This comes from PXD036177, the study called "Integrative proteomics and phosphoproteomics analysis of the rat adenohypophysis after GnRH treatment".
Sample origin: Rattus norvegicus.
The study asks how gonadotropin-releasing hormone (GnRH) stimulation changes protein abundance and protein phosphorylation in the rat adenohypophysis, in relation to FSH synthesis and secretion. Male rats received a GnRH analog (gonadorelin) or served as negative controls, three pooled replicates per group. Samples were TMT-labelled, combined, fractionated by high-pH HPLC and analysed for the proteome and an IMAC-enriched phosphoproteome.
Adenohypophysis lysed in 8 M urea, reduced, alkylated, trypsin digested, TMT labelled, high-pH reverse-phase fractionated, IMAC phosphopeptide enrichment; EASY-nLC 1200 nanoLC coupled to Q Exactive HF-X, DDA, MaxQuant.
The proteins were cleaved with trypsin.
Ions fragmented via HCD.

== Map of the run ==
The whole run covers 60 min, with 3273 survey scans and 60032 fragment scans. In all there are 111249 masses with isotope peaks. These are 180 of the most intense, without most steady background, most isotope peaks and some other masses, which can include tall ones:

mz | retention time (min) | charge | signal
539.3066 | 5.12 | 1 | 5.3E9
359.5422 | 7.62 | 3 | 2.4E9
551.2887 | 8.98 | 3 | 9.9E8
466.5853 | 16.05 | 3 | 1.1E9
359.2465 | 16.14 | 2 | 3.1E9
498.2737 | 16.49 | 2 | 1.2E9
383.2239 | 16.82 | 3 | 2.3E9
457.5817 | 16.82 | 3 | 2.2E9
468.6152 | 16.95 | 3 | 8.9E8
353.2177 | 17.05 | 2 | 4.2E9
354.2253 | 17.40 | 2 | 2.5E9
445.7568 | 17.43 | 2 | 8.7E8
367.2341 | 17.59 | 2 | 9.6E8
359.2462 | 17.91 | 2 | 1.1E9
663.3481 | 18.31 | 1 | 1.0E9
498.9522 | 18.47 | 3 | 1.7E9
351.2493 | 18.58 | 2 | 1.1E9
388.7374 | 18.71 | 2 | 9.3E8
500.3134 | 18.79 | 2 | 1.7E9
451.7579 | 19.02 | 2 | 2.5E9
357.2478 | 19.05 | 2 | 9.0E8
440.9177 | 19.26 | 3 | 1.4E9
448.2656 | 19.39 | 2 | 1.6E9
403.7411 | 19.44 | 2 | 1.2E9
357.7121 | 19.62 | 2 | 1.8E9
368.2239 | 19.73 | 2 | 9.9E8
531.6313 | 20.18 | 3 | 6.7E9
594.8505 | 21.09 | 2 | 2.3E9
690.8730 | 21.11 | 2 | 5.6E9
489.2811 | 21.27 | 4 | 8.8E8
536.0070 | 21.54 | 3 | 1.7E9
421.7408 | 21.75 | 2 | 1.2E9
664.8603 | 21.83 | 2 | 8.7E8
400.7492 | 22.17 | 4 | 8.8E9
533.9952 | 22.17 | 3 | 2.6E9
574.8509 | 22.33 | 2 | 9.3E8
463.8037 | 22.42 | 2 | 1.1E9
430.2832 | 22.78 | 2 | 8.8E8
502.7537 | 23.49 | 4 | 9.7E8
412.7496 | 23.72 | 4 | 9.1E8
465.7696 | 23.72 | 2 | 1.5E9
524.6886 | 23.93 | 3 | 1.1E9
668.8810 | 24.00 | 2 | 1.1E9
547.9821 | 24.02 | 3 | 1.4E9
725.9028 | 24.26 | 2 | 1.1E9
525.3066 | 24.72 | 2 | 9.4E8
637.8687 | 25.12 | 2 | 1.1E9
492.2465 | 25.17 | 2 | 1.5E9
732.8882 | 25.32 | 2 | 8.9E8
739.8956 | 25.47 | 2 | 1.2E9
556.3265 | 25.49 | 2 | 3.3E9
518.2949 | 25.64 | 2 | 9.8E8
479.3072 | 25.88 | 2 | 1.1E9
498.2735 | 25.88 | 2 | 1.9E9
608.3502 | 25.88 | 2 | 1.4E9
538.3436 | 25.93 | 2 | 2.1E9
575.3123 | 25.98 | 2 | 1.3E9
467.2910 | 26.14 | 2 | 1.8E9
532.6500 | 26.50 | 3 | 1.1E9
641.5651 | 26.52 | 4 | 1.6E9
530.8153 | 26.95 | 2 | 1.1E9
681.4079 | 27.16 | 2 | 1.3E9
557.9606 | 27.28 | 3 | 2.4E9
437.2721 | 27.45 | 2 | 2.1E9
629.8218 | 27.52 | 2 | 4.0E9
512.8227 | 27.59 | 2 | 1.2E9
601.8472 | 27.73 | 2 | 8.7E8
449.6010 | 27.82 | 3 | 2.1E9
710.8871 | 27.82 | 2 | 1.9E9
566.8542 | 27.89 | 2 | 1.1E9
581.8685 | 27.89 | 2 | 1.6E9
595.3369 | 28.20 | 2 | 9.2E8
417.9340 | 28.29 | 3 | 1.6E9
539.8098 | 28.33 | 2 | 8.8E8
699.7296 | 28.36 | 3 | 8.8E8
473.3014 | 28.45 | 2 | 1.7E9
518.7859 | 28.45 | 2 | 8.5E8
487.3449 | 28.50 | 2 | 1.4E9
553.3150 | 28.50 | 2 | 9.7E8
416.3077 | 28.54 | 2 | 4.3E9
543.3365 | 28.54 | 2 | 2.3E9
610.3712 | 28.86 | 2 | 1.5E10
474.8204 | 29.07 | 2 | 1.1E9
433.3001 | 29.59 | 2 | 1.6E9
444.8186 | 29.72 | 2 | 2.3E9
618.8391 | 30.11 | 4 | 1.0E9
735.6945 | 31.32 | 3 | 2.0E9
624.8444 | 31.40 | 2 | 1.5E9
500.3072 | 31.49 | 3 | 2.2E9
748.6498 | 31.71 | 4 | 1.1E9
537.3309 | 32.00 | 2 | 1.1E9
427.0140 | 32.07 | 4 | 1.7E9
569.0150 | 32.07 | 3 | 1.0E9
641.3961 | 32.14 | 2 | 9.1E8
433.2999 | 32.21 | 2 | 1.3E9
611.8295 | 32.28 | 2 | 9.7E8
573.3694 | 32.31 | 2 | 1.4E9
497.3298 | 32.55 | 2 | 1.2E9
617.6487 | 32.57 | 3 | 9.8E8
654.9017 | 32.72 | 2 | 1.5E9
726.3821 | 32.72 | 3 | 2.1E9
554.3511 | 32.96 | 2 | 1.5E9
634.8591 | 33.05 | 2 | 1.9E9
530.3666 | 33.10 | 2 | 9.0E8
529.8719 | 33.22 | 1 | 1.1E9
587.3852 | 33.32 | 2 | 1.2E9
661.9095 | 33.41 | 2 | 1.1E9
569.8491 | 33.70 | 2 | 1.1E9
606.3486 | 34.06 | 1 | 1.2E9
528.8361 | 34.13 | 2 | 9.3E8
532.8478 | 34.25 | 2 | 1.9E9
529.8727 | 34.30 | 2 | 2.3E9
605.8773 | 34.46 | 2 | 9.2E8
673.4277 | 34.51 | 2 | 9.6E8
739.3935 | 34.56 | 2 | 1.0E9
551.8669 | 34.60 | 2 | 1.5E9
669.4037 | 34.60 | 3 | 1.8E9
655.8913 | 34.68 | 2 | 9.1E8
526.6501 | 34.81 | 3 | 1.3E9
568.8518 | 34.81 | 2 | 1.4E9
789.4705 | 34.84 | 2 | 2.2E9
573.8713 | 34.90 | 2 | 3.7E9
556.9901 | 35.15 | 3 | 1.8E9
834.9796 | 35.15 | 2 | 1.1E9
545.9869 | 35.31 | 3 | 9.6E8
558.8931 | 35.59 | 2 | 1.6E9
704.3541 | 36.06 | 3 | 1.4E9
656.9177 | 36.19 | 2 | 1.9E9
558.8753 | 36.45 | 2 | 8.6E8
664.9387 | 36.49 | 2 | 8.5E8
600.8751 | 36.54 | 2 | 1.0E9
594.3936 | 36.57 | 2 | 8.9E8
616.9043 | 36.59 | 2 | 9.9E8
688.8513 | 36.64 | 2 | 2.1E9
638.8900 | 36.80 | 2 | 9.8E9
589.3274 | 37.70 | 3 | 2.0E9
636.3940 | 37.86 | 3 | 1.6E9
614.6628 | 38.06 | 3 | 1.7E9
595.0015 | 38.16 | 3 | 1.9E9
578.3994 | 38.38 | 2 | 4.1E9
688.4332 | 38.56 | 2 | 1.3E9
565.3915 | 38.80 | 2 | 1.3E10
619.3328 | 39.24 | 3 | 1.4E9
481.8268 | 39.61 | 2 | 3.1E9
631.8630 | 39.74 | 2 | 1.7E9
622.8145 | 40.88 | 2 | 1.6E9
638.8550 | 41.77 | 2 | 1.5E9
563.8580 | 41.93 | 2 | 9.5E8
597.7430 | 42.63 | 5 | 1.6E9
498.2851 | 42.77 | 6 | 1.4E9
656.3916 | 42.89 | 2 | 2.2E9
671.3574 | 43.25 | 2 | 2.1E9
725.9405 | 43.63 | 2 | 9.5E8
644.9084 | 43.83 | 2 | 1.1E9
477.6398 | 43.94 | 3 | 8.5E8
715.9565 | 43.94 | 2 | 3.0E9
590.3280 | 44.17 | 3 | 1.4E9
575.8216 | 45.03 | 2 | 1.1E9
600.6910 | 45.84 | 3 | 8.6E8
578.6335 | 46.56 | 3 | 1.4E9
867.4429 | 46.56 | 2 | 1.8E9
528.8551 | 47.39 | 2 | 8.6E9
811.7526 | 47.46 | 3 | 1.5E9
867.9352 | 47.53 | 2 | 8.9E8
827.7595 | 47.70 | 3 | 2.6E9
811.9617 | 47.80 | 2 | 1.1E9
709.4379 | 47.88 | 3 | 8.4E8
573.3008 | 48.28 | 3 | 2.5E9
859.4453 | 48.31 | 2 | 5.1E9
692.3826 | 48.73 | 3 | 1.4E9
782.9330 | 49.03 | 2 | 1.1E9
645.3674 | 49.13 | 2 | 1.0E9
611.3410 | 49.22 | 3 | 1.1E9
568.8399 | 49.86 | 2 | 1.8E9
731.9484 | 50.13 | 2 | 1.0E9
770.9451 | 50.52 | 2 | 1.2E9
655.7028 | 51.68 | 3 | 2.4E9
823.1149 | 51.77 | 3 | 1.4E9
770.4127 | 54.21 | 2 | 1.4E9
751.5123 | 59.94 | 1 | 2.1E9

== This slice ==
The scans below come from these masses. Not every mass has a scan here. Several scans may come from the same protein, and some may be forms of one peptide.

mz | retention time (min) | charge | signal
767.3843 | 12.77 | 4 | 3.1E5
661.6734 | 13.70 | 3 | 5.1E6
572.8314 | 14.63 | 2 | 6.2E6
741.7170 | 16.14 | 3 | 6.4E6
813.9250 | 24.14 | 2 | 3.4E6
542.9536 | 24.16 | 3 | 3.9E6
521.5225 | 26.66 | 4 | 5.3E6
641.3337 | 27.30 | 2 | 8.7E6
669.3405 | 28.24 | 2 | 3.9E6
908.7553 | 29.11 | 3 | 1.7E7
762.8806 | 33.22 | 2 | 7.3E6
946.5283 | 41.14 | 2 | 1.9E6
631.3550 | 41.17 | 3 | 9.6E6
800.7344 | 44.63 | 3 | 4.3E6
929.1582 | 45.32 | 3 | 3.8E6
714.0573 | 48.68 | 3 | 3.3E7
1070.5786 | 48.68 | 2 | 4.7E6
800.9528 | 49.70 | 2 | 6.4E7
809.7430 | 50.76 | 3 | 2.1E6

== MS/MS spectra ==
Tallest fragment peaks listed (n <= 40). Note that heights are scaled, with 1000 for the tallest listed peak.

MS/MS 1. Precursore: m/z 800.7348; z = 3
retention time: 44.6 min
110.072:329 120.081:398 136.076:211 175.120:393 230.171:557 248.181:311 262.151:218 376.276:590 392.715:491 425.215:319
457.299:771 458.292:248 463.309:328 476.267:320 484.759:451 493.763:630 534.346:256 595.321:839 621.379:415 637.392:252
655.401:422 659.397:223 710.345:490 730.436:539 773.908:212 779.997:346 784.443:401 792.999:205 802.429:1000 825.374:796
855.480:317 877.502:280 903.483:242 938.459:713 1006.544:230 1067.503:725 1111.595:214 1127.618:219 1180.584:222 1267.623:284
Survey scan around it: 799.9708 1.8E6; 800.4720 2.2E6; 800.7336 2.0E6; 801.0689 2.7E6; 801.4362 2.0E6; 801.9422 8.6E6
Assignments:
175.120,y1+ +R
262.151,y2+ +S
425.215,y3+ +Y
595.321,y5+ +GL
710.345,y6+ +D
825.374,y7+ +D
938.459,y8+ +I
1067.503,y9+ +E
1180.584,y10+ +L
1267.623,y11+ +S
457.299,b2+ +[TMT6plex]-NL
655.401,b4+ +PT
802.429,b5+ +M[Oxidation]
903.483,b6+ +T
637.392,b4-H2O+
136.076,imm Y
230.171,cleaved tag
Peptide candidates:
1. [TMT6plex]-NLPTM[Oxidation]TTESLEIDDGLYSR: almost certain
Protein: Ubiquitin-like modifier activating enzyme 6 (Uba6, A0ABK0LTY5)

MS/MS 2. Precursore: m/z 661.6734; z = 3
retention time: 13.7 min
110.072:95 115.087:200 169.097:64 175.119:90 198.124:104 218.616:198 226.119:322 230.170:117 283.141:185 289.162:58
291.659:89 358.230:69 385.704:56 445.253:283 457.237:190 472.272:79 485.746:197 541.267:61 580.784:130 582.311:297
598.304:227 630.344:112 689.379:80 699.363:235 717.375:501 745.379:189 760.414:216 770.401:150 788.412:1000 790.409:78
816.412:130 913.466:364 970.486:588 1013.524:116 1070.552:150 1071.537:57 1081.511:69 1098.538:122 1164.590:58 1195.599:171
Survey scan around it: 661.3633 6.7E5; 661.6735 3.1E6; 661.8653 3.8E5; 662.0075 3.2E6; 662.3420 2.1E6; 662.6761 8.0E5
Assignments:
175.119,y1+ +R
289.162,y2+ +N
445.253,y4+ +GV
582.311,y5+ +H
291.659,y5++
745.379,y6+ +Y
816.412,y7+ +A
913.466,y8+ +P
457.237,y8++
970.486,y9+ +G
485.746,y9++
1098.538,y10+ +Q
1195.599,y11+ +P
598.304,y11++
358.230,b1+ +[TMT6plex]-Q
472.272,b2+ +N
630.344,b4+ +TG
717.375,b5+ +S
788.412,b6+ +A
1013.524,b8+ +PQ
1070.552,b9+ +G
1081.511,y10-NH3+
541.267,y10-NH3++
699.363,b5-H2O+
770.401,b6-H2O+
689.379,a5+
760.414,a6+
169.097,internal AP
198.124,internal PQ-CO
226.119,internal PQ
283.141,internal PQG
110.072,imm H
230.170,cleaved tag
Peptide candidates:
1. [TMT6plex]-QNTGSAPQGPAYHGVNR: almost certain
Protein: AT-rich interaction domain 1A (Arid1a, D4A3E3)

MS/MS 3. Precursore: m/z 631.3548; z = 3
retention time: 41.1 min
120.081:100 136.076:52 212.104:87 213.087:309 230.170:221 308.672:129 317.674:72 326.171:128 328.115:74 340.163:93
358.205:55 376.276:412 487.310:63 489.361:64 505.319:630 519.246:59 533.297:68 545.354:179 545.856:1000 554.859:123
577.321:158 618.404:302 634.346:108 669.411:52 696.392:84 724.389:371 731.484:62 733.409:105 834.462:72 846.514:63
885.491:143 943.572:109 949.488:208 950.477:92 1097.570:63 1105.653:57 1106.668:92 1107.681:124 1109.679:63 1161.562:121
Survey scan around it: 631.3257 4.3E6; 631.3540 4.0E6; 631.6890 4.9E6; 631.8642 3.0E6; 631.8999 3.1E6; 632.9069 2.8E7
Assignments:
376.276,y1+ +K[TMT6plex]
505.319,y2+ +E
618.404,y3+ +I
731.484,y4+ +L
846.514,y5+ +D
943.572,y6+ +P
533.297,b3+ +[TMT6plex]-GM[Oxidation]V
634.346,b4+ +T
733.409,b5+ +V
834.462,b6+ +T
949.488,b7+ +D
1161.562,b9+ +PD
487.310,y2-H2O+
669.411,b5-CH4SO+
885.491,b7-CH4SO+
1097.570,b9-CH4SO+
326.171,internal PDL
328.115,internal DPD
230.170,cleaved tag
Peptide candidates:
1. [TMT6plex]-GM[Oxidation]VTVTDPDLIEK[TMT6plex]: almost certain
Protein: Ubiquitin-like modifier activating enzyme 6 (Uba6, A0ABK0LTY5)

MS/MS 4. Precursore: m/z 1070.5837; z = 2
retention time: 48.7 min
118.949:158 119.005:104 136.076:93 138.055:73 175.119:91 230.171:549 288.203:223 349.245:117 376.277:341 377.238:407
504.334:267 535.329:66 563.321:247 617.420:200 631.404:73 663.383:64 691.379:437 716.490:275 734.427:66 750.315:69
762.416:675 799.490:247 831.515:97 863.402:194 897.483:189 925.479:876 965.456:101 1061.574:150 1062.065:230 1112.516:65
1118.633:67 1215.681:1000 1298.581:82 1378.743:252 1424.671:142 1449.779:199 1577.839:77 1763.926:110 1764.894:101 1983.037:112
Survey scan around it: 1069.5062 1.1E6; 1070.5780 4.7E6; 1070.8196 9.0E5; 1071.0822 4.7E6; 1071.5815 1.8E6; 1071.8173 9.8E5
Assignments:
376.277,y1+ +K[TMT6plex]
504.334,y2+ +Q
617.420,y3+ +L
716.490,y4+ +V
831.515,y5+ +D
1118.633,y8+ +SAE
1215.681,y9+ +P
1378.743,y10+ +Y
1449.779,y11+ +A
1577.839,y12+ +Q
1763.926,y13+ +W
377.238,b1+ +[TMT6plex]-F
563.321,b2+ +W
691.379,b3+ +Q
762.416,b4+ +A
925.479,b5+ +Y
1424.671,b10+
1764.894,b13+ +VLQ
349.245,a1+
535.329,a2+
663.383,a3+
897.483,a5+
1061.574,p-H2O++
1062.065,p-NH3++
136.076,imm Y
230.171,cleaved tag
Peptide candidates:
1. [TMT6plex]-FWQAYPSAEDVLQK[TMT6plex]: almost certain
Protein: Ubiquitin-like modifier activating enzyme 6 (Uba6, A0ABK0LTY5)

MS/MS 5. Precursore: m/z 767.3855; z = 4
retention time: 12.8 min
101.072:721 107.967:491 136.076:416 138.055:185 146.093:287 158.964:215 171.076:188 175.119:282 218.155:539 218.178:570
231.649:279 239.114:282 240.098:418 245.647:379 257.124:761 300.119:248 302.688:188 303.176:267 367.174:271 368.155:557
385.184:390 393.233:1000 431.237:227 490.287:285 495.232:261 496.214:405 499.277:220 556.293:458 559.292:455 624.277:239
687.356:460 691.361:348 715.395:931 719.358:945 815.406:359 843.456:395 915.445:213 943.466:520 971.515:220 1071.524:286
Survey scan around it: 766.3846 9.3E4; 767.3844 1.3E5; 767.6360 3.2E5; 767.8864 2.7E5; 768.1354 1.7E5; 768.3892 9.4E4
Assignments:
175.119,y1+ +R
303.176,y2+ +Q
431.237,y3+ +Q
559.292,y4+ +Q
687.356,y5+ +Q
815.406,y6+ +Q
943.466,y7+ +Q
1071.524,y8+ +Q
393.233,b1+ +[TMT6plex]-Y
490.287,b2+ +P
715.395,b4+ +PQ
843.456,b5+ +Q
971.515,b6+ +Q
385.184,internal QQQ
101.072,imm Q
136.076,imm Y
Peptide candidates:
1. [TMT6plex]-YPPQQQQQQQQQQQQQQQQQQR: almost certain
Protein: AT-rich interaction domain 1A (Arid1a, D4A3E3)

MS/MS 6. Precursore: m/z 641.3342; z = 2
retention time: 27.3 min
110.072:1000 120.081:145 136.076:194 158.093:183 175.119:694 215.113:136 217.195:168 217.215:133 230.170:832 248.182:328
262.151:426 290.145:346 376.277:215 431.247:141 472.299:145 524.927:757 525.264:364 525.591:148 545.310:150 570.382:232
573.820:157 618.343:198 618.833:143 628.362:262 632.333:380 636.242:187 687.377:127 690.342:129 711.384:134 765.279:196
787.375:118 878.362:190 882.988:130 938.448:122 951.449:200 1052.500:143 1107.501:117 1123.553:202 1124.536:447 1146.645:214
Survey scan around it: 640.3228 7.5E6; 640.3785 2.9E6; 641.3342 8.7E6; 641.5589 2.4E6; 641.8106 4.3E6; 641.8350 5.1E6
Assignments:
175.119,y1+ +R
938.448,y10+
431.247,b2+ +[TMT6plex]-NS
690.342,b5+ +MAG
951.449,b8+ +FGG
158.093,y1-NH3+
215.113,y2-NH3+
632.333,p-H2O++
120.081,imm F
230.170,cleaved tag
Peptide candidates:
1. [TMT6plex]-NSMAGFGGVGR: almost certain
Protein: Myelin expression factor 2 (Myef2, A0A0G2K402)

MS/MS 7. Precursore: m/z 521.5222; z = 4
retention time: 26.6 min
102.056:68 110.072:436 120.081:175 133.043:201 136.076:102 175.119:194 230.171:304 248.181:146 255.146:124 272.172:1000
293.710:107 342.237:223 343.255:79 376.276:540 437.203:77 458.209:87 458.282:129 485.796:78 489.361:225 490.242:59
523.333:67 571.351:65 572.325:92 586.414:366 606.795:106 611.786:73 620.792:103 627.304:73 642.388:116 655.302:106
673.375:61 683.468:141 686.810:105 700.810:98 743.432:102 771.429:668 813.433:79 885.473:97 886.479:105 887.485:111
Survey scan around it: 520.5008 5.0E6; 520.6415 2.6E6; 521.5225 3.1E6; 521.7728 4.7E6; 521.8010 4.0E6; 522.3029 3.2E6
Assignments:
376.276,y1+ +K[TMT6plex]
489.361,y2+ +I
586.414,y3+ +P
293.710,y3++
683.468,y4+ +P
342.237,y4++
343.255,b1+ +[TMT6plex]-I
458.282,b2+ +N[Deamidated]
572.325,b3+ +N
620.792,b8++
700.810,b9++ +C[Carbamidomethyl]
611.786,b8-H2O++
110.072,imm H
120.081,imm F
133.043,imm C(cam)
230.171,cleaved tag
Peptide candidates:
1. [TMT6plex]-IN[Deamidated]NFC[Carbamidomethyl]HSHC[Carbamidomethyl]PPIK[TMT6plex]: almost certain
Protein: Ubiquitin-like modifier activating enzyme 6 (Uba6, A0ABK0LTY5)

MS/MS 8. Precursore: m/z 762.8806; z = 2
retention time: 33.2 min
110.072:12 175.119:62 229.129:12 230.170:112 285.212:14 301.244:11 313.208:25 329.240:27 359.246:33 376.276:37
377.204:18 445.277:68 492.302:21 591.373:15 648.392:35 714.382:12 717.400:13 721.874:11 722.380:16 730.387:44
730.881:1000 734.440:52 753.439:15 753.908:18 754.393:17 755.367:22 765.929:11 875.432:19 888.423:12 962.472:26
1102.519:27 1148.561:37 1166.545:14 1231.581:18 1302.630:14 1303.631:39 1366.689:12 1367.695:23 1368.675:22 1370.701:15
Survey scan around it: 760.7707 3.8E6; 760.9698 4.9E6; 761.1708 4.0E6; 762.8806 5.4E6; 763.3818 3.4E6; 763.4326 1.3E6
Assignments:
175.119,y1+ +R
359.246,y3+ +LA
875.432,y7+
962.472,y8+ +S
1148.561,y9+ +W
377.204,b1+ +[TMT6plex]-M[Oxidation]
229.129,y2-NH3+
714.382,b4-CH4SO+
1102.519,b7-CH4SO+
730.881,p-CH4SO++
230.170,cleaved tag
Peptide candidates:
1. [TMT6plex]-M[Oxidation]WSQC[Carbamidomethyl]VELAR: highly likely
Protein: Ubiquitin-like modifier activating enzyme 6 (Uba6, A0ABK0LTY5)

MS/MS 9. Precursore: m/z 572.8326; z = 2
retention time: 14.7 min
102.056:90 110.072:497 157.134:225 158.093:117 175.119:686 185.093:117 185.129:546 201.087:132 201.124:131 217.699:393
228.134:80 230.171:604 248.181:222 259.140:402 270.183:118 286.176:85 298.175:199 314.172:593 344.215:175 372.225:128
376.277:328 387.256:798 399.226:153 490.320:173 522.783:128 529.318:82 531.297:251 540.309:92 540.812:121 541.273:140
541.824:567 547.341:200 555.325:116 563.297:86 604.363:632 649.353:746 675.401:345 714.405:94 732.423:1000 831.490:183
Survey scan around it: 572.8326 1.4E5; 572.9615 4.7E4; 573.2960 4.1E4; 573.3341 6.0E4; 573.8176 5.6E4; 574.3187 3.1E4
Assignments:
376.277,y1+ +K[TMT6plex]
490.320,y2+ +N
547.341,y3+ +G
604.363,y4+ +G
675.401,y5+ +A
732.423,y6+ +G
831.490,y7+ +V
185.129,b2+ +IA
314.172,b3+ +E
157.134,a2+
286.176,a3+
228.134,internal VGA
102.056,imm E
230.171,cleaved tag
Peptide candidates:
1. IAEVGAGGNK[TMT6plex]: almost certain
Protein: Transcriptional activator protein Pur-alpha (Fragments) (Pura, P86252)

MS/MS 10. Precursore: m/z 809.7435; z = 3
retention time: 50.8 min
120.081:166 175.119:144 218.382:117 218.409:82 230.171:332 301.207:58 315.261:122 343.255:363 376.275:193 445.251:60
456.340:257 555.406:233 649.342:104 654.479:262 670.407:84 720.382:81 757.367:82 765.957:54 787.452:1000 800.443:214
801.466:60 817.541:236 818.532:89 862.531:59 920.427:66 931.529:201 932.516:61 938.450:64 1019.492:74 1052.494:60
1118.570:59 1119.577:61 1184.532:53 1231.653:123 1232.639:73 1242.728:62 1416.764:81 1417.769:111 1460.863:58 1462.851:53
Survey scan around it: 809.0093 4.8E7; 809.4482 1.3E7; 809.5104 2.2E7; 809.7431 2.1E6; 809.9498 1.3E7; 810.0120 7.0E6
Assignments:
175.119,y1+ +R
445.251,y5+
649.342,y7+ +GF
720.382,y8+ +A
938.450,y10+ +SM
1052.494,y11+ +N
343.255,b1+ +[TMT6plex]-I
670.407,b6+
931.529,b9+ +FGG
315.261,a1+
120.081,imm F
230.171,cleaved tag
Peptide candidates:
1. [TMT6plex]-IGGGVGFGGLEAMNSMAGFGGVGR: highly likely
Protein: Myelin expression factor 2 (Myef2, A0A0G2K402)

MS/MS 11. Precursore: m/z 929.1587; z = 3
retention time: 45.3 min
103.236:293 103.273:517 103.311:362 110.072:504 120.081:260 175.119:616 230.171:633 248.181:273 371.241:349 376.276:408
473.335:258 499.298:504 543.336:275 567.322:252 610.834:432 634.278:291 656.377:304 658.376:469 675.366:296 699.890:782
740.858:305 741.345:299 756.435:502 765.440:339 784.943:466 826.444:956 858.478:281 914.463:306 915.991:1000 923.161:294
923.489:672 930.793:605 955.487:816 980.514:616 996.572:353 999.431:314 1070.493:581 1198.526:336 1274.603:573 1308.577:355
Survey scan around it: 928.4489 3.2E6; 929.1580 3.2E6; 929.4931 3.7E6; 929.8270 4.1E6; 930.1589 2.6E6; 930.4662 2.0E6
Assignments:
175.119,y1+ +R
371.241,y3+ +PV
499.298,y4+ +Q
826.444,y7+ +PTE
955.487,y8+ +E
1274.603,y11+ +GFD
656.377,b11++
699.890,b12++ +S
756.435,b13++ +L
784.943,b14++ +G
858.478,b15++ +F
915.991,b16++ +D
980.514,b17++ +E
923.161,p-H2O+++
923.489,p-NH3+++
120.081,imm F
230.171,cleaved tag
Peptide candidates:
1. [TMT6plex]-VLRPPGGGSNFSLGFDEPTEQPVR: highly likely
Protein: Jupiter microtubule associated homolog 1 (Jpt1, Q6AXU6)

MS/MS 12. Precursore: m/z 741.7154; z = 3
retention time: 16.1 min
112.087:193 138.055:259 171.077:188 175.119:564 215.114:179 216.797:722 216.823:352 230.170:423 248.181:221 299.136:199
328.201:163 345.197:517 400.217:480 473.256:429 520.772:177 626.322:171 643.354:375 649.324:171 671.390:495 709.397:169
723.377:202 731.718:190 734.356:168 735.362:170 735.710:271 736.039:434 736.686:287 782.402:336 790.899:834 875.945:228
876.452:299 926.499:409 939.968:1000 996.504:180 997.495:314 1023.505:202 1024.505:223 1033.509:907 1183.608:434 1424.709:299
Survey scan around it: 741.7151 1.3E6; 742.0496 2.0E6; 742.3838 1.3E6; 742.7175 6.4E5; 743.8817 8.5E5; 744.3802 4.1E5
Assignments:
175.119,y1+ +R
643.354,y6+
926.499,y9+ +P[Oxidation]GL
1183.608,y12+ +P[Oxidation]GS
1424.709,y15+ +P[Oxidation]GA
345.197,b1+ +[TMT6plex]-D
473.256,b3+ +GA
400.217,b6++ +P[Oxidation]GR
520.772,b9++ +P[Oxidation]GA
649.324,b12++ +P[Oxidation]GS
734.356,b14++ +P[Oxidation]G
790.899,b15++ +L
939.968,b18++ +P[Oxidation]GQ
996.504,b19++ +I
215.114,y2-NH3+
328.201,y3-NH3+
626.322,y6-NH3+
782.402,b6-NH3+
1023.505,b9-NH3+
735.710,p-H2O+++
736.039,p-NH3+++
171.077,internal P[Oxidation]G
299.136,internal P[Oxidation]GQ
112.087,imm R-NH3
230.170,cleaved tag
1024.505,b9-NH3+ 13C
Peptide candidates:
1. [TMT6plex]-DGAP[Oxidation]GRP[Oxidation]GAP[Oxidation]GSP[Oxidation]GLP[Oxidation]GQIGR: about even
Protein: Collagen type XVI alpha 1 chain (Col16a1, F1LND0), if the peptide is right

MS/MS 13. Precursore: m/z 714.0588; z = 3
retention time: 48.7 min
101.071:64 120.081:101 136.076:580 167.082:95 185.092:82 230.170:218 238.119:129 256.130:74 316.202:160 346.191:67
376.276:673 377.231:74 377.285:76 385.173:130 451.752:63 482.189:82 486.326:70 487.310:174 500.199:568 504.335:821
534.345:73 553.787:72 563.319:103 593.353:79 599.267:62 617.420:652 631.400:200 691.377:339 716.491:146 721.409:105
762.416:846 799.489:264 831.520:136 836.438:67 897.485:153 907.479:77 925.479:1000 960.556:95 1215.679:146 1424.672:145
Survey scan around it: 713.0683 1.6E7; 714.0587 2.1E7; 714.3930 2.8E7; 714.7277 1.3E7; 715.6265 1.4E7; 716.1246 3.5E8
Same neutral mass as scan 4, at another charge and at about the same time. The peaks in common include that scan's b5+, b10+, y1+, y2+, y3+, y4+, y5+ and y9+.
Assignments:
376.276,y1+ +K[TMT6plex]
504.335,y2+ +Q
617.420,y3+ +L
716.491,y4+ +V
831.520,y5+ +D
960.556,y6+ +E
1215.679,y9+ +PSA
563.319,b2+ +[TMT6plex]-FW
691.377,b3+ +Q
762.416,b4+ +A
925.479,b5+ +Y
1424.672,b10+
486.326,y2-H2O+
487.310,y2-NH3+
897.485,a5+
167.082,internal PS-H2O
185.092,internal PS
238.119,internal PSA-H2O
256.130,internal PSA
385.173,internal PSAE
500.199,internal PSAED
599.267,internal PSAEDV
101.071,imm Q
120.081,imm F
136.076,imm Y
230.170,cleaved tag
Peptide candidates:
1. [TMT6plex]-FWQAYPSAEDVLQK[TMT6plex]: almost certain
Protein: Ubiquitin-like modifier activating enzyme 6 (Uba6, A0ABK0LTY5)

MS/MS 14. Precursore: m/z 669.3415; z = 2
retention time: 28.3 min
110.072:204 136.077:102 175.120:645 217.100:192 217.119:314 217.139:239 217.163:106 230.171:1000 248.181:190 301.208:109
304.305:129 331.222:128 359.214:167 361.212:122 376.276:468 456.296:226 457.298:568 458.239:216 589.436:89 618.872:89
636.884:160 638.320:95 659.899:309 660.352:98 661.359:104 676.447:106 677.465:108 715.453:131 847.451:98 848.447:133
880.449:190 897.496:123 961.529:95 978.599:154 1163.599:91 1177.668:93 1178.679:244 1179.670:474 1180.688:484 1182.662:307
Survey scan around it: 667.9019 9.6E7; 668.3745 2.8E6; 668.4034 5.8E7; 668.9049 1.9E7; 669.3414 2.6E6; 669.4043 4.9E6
Assignments:
175.120,y1+ +R
458.239,y4+ +PAD
361.212,b1+ +[TMT6plex]-M
638.320,b3+ +YN
880.449,b5+ +IE
136.077,imm Y
230.171,cleaved tag
Peptide candidates:
1. [TMT6plex]-MYNIEPADR: highly likely
Protein: Ubiquitin-like modifier activating enzyme 6 (Uba6, A0ABK0LTY5)

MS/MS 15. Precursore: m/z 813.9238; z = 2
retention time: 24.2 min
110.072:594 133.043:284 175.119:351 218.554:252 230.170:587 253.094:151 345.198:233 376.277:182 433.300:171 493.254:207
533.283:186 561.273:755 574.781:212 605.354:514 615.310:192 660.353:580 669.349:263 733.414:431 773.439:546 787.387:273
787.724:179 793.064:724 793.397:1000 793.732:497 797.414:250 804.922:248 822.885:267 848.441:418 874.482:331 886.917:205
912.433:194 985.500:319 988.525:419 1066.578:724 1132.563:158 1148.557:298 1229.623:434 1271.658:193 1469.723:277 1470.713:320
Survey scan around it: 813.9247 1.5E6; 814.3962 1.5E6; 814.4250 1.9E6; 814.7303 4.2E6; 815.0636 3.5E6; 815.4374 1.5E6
Assignments:
376.277,y1+ +K[TMT6plex]
433.300,y2+ +G
1066.578,y9+
345.198,b1+ +[TMT6plex]-D
561.273,b3+ +SE
533.283,a3+
804.922,p-H2O++
230.170,cleaved tag
Peptide candidates:
1. [TMT6plex]-DSEPGSSASFGK[TMT6plex]: highly likely
Protein: mRNA-capping enzyme (Rngtt, A6IIL7)
Likely also present: [TMT6plex]-SQTNLTNC[Carbamidomethyl]PFHDQPHLM[Oxidation]R/3 at m/z 814.39, with y1+ 175.119, b4+ 660.353, y5+ 669.349, b5+ 773.439, y6+ 797.414, b6+ 874.482, y7+ 912.433, b7+ 988.525, b8+ 1148.557

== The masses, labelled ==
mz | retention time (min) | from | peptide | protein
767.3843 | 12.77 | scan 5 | [TMT6plex]-YPPQQQQQQQQQQQQQQQQQQR | Arid1a
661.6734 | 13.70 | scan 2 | [TMT6plex]-QNTGSAPQGPAYHGVNR | Arid1a
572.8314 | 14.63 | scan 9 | IAEVGAGGNK[TMT6plex] | Pura
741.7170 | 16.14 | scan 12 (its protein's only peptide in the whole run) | [TMT6plex]-DGAP[Oxidation]GRP[Oxidation]GAP[Oxidation]GSP[Oxidation]GLP[Oxidation]GQIGR (uncertain) | Col16a1, if the peptide is right (rests on one peptide)
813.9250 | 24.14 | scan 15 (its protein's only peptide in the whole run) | [TMT6plex]-DSEPGSSASFGK[TMT6plex] | Rngtt (rests on one peptide)
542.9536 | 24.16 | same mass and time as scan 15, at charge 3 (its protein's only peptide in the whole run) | [TMT6plex]-DSEPGSSASFGK[TMT6plex] | Rngtt (rests on one peptide)
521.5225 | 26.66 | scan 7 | [TMT6plex]-IN[Deamidated]NFC[Carbamidomethyl]HSHC[Carbamidomethyl]PPIK[TMT6plex] | Uba6
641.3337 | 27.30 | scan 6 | [TMT6plex]-NSMAGFGGVGR | Myef2
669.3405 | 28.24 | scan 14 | [TMT6plex]-MYNIEPADR | Uba6
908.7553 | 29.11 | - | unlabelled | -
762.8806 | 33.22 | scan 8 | [TMT6plex]-M[Oxidation]WSQC[Carbamidomethyl]VELAR | Uba6
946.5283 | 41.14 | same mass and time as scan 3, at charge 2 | [TMT6plex]-GM[Oxidation]VTVTDPDLIEK[TMT6plex] | Uba6
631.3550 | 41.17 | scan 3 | [TMT6plex]-GM[Oxidation]VTVTDPDLIEK[TMT6plex] | Uba6
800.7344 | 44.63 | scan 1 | [TMT6plex]-NLPTM[Oxidation]TTESLEIDDGLYSR | Uba6
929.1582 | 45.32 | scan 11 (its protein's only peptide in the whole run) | [TMT6plex]-VLRPPGGGSNFSLGFDEPTEQPVR | Jpt1 (rests on one peptide)
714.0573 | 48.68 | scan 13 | [TMT6plex]-FWQAYPSAEDVLQK[TMT6plex] | Uba6
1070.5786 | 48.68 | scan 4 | [TMT6plex]-FWQAYPSAEDVLQK[TMT6plex] | Uba6
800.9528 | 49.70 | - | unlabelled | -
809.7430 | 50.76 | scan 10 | [TMT6plex]-IGGGVGFGGLEAMNSMAGFGGVGR | Myef2

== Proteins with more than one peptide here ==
- Scans 1, 3, 4, 7, 8, 13 and 14: 6 peptides of Ubiquitin-like modifier activating enzyme 6 (Uba6, A0ABK0LTY5). These scans cover residues 292-310, 434-446, 755-767, 923-936, 959-968 and 1136-1144 of its 1317 residues.
- Scans 2 and 5: 2 peptides of AT-rich interaction domain 1A (Arid1a, D4A3E3). These scans cover residues 1321-1342 and 1520-1536 of its 2291 residues.
- Scans 6 and 10: 2 peptides of Myelin expression factor 2 (Myef2, A0A0G2K402). These scans cover residues 368-391 of its 591 residues.